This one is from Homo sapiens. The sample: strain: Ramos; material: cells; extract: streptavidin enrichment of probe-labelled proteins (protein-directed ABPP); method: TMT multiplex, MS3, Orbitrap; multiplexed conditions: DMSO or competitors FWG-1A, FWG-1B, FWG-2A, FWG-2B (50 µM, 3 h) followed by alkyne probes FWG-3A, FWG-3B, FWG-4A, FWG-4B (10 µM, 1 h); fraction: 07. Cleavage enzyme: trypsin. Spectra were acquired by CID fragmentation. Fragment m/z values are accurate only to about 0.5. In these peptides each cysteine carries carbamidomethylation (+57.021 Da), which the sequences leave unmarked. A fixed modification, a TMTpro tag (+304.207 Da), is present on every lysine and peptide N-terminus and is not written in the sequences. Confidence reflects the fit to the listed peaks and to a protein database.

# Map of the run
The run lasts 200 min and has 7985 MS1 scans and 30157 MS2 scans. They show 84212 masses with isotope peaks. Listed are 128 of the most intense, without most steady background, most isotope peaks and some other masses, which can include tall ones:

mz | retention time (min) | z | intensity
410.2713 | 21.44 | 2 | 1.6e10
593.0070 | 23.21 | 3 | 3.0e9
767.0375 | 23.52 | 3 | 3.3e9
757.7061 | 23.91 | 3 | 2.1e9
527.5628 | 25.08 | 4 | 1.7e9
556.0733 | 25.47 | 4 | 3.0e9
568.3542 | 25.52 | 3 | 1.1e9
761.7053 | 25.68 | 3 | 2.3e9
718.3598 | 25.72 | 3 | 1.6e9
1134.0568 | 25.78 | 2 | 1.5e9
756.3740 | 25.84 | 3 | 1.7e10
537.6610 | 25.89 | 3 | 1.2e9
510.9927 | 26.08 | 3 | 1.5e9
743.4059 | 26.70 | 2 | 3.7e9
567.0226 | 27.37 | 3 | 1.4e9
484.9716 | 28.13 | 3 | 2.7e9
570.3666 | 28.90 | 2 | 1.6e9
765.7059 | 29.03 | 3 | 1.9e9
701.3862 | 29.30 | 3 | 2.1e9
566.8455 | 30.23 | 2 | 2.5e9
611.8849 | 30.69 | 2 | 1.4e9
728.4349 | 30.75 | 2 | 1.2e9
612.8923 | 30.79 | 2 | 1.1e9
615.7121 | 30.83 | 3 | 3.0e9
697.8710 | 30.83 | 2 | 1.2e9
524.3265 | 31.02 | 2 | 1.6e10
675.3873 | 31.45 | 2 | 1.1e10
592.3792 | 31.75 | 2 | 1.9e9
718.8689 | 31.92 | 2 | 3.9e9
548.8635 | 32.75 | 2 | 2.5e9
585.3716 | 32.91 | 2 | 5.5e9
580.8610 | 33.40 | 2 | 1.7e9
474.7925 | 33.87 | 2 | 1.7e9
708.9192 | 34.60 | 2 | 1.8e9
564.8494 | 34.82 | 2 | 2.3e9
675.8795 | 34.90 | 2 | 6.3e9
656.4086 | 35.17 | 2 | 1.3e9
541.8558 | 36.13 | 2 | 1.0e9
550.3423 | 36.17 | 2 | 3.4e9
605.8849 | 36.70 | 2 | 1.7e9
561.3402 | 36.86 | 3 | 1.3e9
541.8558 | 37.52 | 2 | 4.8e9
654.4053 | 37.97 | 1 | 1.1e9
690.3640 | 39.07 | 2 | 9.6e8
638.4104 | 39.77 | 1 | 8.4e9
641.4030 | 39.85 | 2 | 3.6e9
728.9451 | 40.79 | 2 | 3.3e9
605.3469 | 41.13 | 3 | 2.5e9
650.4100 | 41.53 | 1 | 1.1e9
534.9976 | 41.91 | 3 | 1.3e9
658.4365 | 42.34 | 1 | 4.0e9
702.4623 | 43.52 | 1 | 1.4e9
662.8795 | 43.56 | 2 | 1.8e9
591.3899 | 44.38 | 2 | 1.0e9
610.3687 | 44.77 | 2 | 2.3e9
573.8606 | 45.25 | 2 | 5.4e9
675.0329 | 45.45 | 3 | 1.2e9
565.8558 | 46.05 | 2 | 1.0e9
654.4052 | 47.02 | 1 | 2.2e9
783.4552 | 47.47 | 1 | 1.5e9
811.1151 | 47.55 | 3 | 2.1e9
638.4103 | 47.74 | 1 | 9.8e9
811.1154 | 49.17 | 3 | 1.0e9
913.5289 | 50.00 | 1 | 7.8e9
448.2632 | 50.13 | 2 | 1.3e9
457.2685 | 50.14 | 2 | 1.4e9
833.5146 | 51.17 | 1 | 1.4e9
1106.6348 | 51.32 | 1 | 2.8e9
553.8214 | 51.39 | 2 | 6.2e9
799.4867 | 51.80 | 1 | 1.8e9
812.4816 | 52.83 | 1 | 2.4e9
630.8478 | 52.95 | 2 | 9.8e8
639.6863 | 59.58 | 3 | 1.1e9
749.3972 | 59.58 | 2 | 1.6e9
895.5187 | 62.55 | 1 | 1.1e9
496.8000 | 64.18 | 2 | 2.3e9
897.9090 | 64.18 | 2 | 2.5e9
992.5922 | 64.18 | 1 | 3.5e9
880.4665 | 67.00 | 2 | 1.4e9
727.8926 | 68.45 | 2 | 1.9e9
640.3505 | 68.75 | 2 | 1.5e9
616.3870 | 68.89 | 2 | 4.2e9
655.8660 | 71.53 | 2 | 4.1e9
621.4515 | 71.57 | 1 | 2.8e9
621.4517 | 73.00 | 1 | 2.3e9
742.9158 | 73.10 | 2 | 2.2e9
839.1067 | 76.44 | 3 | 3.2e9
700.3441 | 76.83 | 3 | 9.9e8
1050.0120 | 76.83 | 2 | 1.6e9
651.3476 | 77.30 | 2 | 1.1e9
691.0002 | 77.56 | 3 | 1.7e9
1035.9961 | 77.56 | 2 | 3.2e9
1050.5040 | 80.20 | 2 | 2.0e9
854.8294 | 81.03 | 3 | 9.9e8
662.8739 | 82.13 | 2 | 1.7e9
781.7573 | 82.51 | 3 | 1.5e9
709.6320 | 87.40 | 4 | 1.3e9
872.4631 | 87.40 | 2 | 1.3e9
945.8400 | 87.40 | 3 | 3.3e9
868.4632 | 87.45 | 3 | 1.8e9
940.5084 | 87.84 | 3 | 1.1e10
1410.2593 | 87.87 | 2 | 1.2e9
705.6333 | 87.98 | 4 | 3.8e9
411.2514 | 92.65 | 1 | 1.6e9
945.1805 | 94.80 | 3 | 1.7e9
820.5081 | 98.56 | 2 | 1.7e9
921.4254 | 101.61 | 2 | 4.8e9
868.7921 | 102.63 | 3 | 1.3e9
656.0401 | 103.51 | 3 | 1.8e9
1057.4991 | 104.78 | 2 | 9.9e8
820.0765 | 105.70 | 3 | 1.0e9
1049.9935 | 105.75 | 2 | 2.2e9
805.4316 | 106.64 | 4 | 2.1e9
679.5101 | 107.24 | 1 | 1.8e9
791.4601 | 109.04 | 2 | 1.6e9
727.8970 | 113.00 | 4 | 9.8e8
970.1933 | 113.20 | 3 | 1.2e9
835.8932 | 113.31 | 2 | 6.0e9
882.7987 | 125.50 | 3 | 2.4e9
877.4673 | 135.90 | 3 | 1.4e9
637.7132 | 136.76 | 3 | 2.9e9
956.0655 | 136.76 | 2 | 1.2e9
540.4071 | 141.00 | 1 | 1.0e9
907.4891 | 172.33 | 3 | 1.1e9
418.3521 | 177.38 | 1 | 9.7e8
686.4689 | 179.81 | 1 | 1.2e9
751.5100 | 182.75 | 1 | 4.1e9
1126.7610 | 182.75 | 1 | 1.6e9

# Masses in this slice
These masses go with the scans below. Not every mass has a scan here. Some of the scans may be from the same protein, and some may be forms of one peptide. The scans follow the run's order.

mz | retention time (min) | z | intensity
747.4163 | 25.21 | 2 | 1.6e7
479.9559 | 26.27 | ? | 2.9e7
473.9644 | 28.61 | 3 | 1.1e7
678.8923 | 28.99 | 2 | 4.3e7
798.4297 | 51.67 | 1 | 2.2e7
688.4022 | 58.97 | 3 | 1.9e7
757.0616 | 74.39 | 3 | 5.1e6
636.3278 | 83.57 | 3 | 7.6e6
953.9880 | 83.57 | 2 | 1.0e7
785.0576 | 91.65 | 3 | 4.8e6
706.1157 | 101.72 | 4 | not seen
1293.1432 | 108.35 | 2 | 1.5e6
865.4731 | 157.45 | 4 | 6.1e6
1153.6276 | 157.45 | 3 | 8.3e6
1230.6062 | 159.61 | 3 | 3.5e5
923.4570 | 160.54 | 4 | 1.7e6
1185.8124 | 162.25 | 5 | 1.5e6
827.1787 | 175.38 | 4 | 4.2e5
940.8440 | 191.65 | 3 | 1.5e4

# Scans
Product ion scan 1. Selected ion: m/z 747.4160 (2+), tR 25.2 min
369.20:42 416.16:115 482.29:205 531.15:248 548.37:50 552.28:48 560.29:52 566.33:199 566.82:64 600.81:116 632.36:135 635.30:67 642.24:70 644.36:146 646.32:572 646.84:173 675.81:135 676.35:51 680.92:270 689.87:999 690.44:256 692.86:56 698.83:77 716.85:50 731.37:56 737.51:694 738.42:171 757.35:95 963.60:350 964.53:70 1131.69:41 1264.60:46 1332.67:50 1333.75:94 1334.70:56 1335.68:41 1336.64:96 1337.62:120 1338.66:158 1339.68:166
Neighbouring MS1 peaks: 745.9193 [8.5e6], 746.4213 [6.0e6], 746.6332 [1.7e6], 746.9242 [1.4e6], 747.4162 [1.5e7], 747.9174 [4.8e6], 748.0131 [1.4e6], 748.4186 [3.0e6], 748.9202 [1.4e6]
Leading candidate: KPEPACSP (confidence 80%)
From: CD27 antigen (CD27, P26842), if the peptide is right
Ions assigned: y4-H2O = 416.16, y5 = 531.15, b5(2+) = 566.33, y6-H2O = 642.24, b6(2+) = 646.32, b7(2+) = 689.87, b1 = 737.51, y7 = 757.35, b3 = 963.60, b3+i = 964.53, b5 = 1131.69

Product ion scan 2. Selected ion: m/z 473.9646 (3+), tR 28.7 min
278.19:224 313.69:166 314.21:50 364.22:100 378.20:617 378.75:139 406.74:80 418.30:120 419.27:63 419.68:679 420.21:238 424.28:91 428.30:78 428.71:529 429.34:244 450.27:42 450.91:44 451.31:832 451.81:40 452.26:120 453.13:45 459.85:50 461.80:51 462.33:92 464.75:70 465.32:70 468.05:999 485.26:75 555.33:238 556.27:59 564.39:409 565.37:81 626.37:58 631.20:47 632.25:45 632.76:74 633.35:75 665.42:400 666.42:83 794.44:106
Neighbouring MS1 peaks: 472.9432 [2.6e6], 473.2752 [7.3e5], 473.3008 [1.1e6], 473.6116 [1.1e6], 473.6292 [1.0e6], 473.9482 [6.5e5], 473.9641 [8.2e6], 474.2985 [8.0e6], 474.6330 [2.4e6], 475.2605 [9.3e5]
Leading candidate: IHAETLK (confidence 95%)
From: Kinesin-like protein KIF15 (KIF15, Q9NS87)
Ions assigned: b2(2+) = 278.19, b3(2+) = 313.69, b4(2+) = 378.20, b1 = 418.30, b5-H2O(2+) = 419.68, y5-H2O(2+) = 424.28, b5(2+) = 428.71, y1 = 451.31, p-H2O(3+) = 468.05, b6(2+) = 485.26, b2 = 555.33, b2+i = 556.27, y2 = 564.39, y2+i = 565.37, b3 = 626.37, y3 = 665.42, y3+i = 666.42, y4 = 794.44

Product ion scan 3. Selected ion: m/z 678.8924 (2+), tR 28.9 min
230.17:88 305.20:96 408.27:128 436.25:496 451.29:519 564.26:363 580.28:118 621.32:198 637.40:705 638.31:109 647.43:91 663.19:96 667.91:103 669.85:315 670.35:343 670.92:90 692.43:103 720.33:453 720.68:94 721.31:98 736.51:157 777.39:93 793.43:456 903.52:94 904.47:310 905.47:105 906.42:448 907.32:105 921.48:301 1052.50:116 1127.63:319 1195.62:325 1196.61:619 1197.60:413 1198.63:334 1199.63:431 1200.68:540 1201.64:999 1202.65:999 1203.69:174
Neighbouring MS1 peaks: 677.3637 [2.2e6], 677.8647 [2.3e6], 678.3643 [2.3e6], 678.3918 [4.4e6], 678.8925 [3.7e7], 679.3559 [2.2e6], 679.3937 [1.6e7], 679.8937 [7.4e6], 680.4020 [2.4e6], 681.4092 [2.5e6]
Leading candidate: MQGVGEK (confidence 99%)
From: Ubiquitin carboxyl-terminal hydrolase 22 (USP22, Q9UPT9)
Ions assigned: a1 = 408.27, b1 = 436.25, y1 = 451.29, b2 = 564.26, y2 = 580.28, b3 = 621.32, y3 = 637.40, y3+i = 638.31, p-H2O(2+) = 669.85, b4 = 720.33, y4 = 736.51, b5 = 777.39, y5 = 793.43, y6-H2O = 903.52, b6 = 906.42, b6+i = 907.32, y6 = 921.48

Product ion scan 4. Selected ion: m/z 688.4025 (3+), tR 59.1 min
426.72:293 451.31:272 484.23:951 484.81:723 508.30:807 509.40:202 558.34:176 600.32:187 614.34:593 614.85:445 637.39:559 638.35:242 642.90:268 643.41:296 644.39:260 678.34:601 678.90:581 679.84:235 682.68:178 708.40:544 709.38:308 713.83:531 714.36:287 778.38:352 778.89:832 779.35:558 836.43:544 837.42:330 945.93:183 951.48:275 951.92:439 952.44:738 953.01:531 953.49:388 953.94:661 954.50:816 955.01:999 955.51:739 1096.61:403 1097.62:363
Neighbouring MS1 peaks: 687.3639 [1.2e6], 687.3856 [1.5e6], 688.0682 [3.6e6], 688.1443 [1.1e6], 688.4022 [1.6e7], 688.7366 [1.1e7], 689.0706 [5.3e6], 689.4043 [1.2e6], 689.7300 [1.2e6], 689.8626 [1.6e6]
Leading candidate: KDDFLGAAEGK (confidence 99%)
From: Cell division cycle-associated protein 2 (CDCA2, Q69YH5)
Ions assigned: b2(2+) = 426.72, y1 = 451.31, b3(2+) = 484.23, y2 = 508.30, y2+i = 509.40, b5(2+) = 614.34, y3 = 637.39, y3+i = 638.35, b6(2+) = 642.90, b7(2+) = 678.34, p-H2O(3+) = 682.68, y4 = 708.40, y4+i = 709.38, b8(2+) = 713.83, b9(2+) = 778.89, y5 = 779.35, y6 = 836.43, y6+i = 837.42, y8 = 1096.61

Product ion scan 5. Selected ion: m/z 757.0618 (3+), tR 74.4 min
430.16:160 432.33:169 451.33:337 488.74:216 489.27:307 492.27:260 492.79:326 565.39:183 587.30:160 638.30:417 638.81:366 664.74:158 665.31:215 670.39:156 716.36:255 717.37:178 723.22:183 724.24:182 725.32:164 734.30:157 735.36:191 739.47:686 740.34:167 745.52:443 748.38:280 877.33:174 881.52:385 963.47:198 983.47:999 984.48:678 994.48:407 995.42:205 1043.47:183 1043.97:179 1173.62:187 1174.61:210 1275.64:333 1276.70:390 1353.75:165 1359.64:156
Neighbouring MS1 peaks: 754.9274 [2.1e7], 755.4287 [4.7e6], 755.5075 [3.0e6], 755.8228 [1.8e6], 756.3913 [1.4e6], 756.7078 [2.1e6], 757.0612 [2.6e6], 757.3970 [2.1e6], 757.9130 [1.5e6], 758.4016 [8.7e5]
Leading candidate: IQTSFYELPTDSHASLR (confidence 80%)
Ions assigned: y9(2+) = 492.27, y5-H2O = 565.39, y6 = 670.39, b4-H2O = 716.36, b4 = 734.30, b5 = 881.52, y9 = 983.47, y9+i = 984.48, b7 = 1173.62

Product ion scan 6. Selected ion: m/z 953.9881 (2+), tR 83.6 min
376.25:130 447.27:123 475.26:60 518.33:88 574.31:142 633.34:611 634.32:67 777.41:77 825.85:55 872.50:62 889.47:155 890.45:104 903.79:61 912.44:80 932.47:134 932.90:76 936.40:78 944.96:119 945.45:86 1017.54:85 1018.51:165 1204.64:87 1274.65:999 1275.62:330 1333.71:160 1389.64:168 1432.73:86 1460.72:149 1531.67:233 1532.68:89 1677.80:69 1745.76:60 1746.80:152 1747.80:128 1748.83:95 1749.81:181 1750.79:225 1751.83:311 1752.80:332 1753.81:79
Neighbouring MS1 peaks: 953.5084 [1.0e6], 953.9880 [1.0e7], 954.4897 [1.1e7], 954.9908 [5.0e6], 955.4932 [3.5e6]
Leading candidate: AAADGSLQWEVGGWR (confidence 99%)
From: RUS family member 1 (RUSF1, Q96GQ5)
Ions assigned: b1 = 376.25, b2 = 447.27, y4 = 475.26, b3 = 518.33, y5 = 574.31, b4 = 633.34, b4+i = 634.32, b6 = 777.41, b7-H2O = 872.50, y7 = 889.47, p-H2O(2+) = 944.96, y8 = 1017.54, b8 = 1018.51, b9 = 1204.64, y11 = 1274.65, y11+i = 1275.62, b10 = 1333.71, y12 = 1389.64, b11 = 1432.73, y13 = 1460.72, y14 = 1531.67, y14+i = 1532.68

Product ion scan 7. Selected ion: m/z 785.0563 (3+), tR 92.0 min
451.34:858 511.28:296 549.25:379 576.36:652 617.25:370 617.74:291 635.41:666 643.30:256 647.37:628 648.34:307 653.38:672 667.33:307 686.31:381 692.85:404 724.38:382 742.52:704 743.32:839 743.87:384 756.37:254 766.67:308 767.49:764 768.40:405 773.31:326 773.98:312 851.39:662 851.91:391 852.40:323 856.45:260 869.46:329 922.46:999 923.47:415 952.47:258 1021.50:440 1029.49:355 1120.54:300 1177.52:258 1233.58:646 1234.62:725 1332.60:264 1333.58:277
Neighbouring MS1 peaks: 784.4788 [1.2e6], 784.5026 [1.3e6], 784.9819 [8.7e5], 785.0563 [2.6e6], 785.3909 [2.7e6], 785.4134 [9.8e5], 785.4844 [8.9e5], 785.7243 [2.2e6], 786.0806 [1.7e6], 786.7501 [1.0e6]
Leading candidate: SLAACDVVGFDLDHTLCR (confidence 99%)
From: 5'-nucleotidase domain-containing protein 1 (NT5DC1, Q5TFE4)
Ions assigned: b7(2+) = 511.28, y4 = 549.25, b3 = 576.36, y10(2+) = 617.74, b4 = 647.37, b4+i = 648.34, y5 = 686.31, y13(2+) = 773.98, b6 = 922.46, b6+i = 923.47, b7 = 1021.50, y8 = 1029.49, b8 = 1120.54, b9 = 1177.52, y10 = 1233.58, y11 = 1332.60, y11+i = 1333.58

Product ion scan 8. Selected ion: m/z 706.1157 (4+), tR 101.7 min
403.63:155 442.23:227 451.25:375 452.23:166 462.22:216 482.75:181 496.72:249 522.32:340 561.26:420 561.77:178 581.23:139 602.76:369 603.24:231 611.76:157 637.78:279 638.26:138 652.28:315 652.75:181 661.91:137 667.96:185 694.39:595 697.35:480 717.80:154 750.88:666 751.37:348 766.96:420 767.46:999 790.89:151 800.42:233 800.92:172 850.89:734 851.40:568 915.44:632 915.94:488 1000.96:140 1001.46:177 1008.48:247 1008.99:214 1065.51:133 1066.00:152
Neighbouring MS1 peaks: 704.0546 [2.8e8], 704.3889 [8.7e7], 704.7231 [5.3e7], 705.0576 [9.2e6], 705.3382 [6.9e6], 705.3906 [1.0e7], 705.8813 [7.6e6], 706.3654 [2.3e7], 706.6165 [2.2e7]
Leading candidate: HYSNWETVLILEELRGDEGTR (confidence 99%)
From: 5'-nucleotidase domain-containing protein 1 (NT5DC1, Q5TFE4)
Ions assigned: b4(2+) = 403.63, b1 = 442.23, y4 = 462.22, b5(2+) = 496.72, b6(2+) = 561.26, y10(2+) = 581.23, b7(2+) = 611.76, y11(2+) = 637.78, y12(2+) = 694.39, b9(2+) = 717.80, y13(2+) = 750.88, y14(2+) = 800.42, y15(2+) = 850.89, y16(2+) = 915.44, y17(2+) = 1008.48, y18(2+) = 1066.00

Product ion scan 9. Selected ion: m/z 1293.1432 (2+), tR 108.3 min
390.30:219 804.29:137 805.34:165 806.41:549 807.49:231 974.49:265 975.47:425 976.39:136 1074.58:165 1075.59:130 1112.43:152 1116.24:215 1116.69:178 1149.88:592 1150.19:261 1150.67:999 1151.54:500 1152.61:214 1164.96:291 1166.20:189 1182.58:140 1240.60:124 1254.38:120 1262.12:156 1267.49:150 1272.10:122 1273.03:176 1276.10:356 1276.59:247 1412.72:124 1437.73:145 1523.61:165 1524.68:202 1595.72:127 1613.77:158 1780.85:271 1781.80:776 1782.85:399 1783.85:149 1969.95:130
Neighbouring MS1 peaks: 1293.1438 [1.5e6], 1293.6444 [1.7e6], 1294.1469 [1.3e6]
Leading candidate: VASEDSGLSTCTVGLWIDAGSR (confidence 60%)
From: Mitochondrial-processing peptidase subunit beta (PMPCB, O75439), if the peptide is right
Ions assigned: y4 = 390.30, y7 = 804.29, b5 = 806.41, b5+i = 807.49, y9 = 974.49, b9 = 1150.67, b9+i = 1151.54, b15 = 1781.80, b15+i = 1782.85

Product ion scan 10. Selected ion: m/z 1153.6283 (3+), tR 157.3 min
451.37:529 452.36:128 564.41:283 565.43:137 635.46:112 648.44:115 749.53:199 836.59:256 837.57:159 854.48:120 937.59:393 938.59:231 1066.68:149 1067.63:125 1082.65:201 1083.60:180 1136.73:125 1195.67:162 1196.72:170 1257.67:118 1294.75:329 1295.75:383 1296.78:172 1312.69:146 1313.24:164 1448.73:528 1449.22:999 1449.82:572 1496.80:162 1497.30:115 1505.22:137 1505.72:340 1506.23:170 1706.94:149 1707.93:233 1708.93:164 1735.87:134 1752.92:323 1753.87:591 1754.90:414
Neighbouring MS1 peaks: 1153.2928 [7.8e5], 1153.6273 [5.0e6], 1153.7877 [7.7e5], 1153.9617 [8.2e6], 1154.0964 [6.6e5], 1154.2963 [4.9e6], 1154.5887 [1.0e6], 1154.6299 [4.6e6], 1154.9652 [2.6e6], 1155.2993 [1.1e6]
Leading candidate: LGSTQSGFLVEESLPLSELTETSNALK (confidence 99%)
From: Cell division cycle-associated protein 2 (CDCA2, Q69YH5)
Ions assigned: y1 = 451.37, y1+i = 452.36, y2 = 564.41, y2+i = 565.43, y3 = 635.46, y4 = 749.53, y5 = 836.59, y5+i = 837.57, y6 = 937.59, y6+i = 938.59, y7 = 1066.68, y7+i = 1067.63, b8 = 1082.65, b9 = 1195.67, b10 = 1294.75, b25(2+) = 1448.73, y24(2+) = 1449.22, y11 = 1496.80, b26(2+) = 1505.22, y13 = 1706.94, b14 = 1752.92

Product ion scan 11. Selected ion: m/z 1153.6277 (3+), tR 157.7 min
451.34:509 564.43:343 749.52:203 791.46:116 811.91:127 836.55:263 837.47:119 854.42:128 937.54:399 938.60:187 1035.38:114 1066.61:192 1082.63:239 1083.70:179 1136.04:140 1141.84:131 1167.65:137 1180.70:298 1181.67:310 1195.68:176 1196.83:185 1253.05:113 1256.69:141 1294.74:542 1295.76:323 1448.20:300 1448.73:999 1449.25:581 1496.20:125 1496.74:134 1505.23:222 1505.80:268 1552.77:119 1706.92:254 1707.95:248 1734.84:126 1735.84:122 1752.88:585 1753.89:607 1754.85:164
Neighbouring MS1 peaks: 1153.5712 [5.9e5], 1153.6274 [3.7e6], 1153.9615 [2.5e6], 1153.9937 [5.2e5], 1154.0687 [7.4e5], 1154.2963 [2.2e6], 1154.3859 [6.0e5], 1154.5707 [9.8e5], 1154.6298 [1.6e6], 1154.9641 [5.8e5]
The same precursor as scan 10 and at about the same time. The peaks in common include scan 10's y2, y4, y5, y6, y7, y11, y13 and y24(2+).
Leading candidate: LGSTQSGFLVEESLPLSELTETSNALK (confidence 99%)
From: Cell division cycle-associated protein 2 (CDCA2, Q69YH5)
Ions assigned: y1 = 451.34, y2 = 564.43, y4 = 749.52, b5 = 791.46, b13-H2O(2+) or b13-NH3(2+) = 811.91, y5 = 836.55, y5+i = 837.47, y13(2+) = 854.42, y6 = 937.54, y6+i = 938.60, y7 = 1066.61, b8 = 1082.63, b8+i = 1083.70, y8 = 1167.65, b9 = 1195.68, b10 = 1294.74, b10+i = 1295.76, b25(2+) = 1448.73, y24(2+) = 1449.25, y11 = 1496.74, b26(2+) = 1505.23, b12 = 1552.77, y13 = 1706.92, y13+i = 1707.95, b14-H2O = 1734.84, b14-H2O+i = 1735.84, b14 = 1752.88, b14+i = 1753.89

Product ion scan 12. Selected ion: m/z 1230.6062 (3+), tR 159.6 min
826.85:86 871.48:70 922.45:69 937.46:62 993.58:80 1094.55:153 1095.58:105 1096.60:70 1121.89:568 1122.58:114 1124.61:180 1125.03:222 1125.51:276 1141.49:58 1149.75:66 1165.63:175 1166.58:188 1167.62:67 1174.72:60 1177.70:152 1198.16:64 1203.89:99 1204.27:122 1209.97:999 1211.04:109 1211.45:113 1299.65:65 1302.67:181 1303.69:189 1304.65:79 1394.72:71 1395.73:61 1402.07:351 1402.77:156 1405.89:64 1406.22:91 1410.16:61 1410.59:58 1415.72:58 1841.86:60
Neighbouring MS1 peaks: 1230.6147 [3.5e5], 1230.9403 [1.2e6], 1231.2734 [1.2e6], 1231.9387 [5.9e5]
Leading candidate: EM[Oxidation]QEVETNLQEVVFDYLHATAYQNTALGR (confidence 90%)
From: Mitochondrial-processing peptidase subunit beta (PMPCB, O75439)
Ions assigned: y8 = 922.45, b5 = 937.46, y9 = 993.58, y10 = 1094.55, y10+i = 1095.58, y11 = 1165.63, b7 = 1167.62, y12 = 1302.67, y23-H2O(2+) = 1303.69, b9 = 1394.72, b9+i = 1395.73, y13 = 1415.72

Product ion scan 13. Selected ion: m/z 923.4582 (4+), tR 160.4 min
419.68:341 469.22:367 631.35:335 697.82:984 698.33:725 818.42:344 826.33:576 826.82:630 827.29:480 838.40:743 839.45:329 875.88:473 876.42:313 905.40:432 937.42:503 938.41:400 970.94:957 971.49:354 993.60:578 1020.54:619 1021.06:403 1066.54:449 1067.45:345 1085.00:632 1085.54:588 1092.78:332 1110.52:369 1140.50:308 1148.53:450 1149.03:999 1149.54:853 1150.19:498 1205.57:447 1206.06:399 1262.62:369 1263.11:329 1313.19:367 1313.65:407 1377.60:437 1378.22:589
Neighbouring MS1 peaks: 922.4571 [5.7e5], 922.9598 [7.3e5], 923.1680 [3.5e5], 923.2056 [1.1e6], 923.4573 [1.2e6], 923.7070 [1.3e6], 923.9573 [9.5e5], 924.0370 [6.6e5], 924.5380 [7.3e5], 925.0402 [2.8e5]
Leading candidate: EM[Oxidation]QEVETNLQEVVFDYLHATAYQNTALGR isolated at M+1 (confidence 80%) / EM[Oxidation]QEVETNLQEVVFDYLHATAYQ[Deamidated]NTALGR (confidence 5%)
The 1 Da shift has two readings: isotope or deamidation.
From: Mitochondrial-processing peptidase subunit beta (PMPCB, O75439)
Ions assigned, assuming the first: y6 = 631.35, b4 = 838.40, b4+i = 839.45, b5 = 937.42, y17(2+) = 970.94, y9 = 993.60, b6 = 1066.54, b6+i = 1067.45, y19(2+) = 1085.00, y20(2+) = 1149.03, y21(2+) = 1205.57, y22(2+) = 1262.62, b18(2+) = 1263.11, y24(2+) or b9-NH3 = 1377.60

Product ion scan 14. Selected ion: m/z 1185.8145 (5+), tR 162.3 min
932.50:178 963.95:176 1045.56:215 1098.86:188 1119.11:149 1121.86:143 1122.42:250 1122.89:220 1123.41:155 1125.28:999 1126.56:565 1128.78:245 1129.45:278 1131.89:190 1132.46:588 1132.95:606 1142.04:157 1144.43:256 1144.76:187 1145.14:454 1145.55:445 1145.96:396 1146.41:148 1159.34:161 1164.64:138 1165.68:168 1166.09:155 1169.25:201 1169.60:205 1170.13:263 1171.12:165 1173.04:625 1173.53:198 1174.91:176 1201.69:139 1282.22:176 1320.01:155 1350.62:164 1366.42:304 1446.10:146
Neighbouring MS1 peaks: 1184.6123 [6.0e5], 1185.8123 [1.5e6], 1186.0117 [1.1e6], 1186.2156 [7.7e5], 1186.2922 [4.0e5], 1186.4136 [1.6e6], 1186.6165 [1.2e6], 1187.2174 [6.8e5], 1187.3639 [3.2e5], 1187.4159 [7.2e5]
Leading candidate: unassigned

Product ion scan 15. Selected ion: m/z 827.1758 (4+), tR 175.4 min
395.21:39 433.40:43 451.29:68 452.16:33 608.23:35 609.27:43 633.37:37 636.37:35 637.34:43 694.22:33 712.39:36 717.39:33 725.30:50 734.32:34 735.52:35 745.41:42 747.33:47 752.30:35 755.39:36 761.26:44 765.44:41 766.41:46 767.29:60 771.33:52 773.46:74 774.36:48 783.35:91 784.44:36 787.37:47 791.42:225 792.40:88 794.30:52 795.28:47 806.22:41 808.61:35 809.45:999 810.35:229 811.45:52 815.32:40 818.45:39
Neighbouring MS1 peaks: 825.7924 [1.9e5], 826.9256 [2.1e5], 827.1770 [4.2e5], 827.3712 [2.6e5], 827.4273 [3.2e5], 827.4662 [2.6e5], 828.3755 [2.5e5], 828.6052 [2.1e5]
Leading candidate: none found

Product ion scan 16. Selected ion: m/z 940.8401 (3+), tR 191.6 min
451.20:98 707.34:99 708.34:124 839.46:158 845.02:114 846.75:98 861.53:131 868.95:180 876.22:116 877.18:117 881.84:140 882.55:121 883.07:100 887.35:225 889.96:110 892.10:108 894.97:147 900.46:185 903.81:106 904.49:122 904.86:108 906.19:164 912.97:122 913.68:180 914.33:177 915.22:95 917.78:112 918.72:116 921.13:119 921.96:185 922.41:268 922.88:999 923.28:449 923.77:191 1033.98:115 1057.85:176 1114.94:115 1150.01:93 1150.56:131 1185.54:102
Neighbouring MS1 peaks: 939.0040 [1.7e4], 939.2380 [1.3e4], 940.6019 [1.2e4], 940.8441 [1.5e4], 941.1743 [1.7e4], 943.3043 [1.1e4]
Leading candidate: no reliable match

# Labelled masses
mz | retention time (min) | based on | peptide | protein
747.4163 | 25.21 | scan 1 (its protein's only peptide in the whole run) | KPEPACSP (uncertain) | CD27, if the peptide is right (rests on one peptide)
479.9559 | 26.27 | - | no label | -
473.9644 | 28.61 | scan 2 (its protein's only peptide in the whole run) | IHAETLK | KIF15 (rests on one peptide)
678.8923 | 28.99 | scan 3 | MQGVGEK | USP22
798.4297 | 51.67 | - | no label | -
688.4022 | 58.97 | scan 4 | KDDFLGAAEGK | CDCA2
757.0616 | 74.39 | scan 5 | IQTSFYELPTDSHASLR (uncertain) | -
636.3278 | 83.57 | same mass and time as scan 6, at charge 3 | AAADGSLQWEVGGWR | RUSF1
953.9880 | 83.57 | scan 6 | AAADGSLQWEVGGWR | RUSF1
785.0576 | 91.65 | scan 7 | SLAACDVVGFDLDHTLCR | NT5DC1
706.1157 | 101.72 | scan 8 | HYSNWETVLILEELRGDEGTR | NT5DC1
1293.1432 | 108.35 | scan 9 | VASEDSGLSTCTVGLWIDAGSR (uncertain) | PMPCB, if the peptide is right
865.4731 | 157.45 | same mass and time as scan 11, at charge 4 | LGSTQSGFLVEESLPLSELTETSNALK | CDCA2
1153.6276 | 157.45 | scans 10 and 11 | LGSTQSGFLVEESLPLSELTETSNALK | CDCA2
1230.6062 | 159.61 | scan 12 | EM[Oxidation]QEVETNLQEVVFDYLHATAYQNTALGR | PMPCB
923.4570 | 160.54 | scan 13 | EM[Oxidation]QEVETNLQEVVFDYLHATAYQNTALGR isolated at M+1 (uncertain) | PMPCB
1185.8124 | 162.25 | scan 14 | no label | -
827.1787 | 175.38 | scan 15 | no label | -
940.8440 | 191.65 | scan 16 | no label | -

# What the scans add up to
- Scans 4, 10 and 11: 2 peptides of Cell division cycle-associated protein 2 (CDCA2, Q69YH5). These scans cover residues 250-276 and 766-776 of its 1023 residues.
- Scans 7 and 8: 2 peptides of 5'-nucleotidase domain-containing protein 1 (NT5DC1, Q5TFE4). These scans cover residues 6-23 and 324-344 of its 455 residues.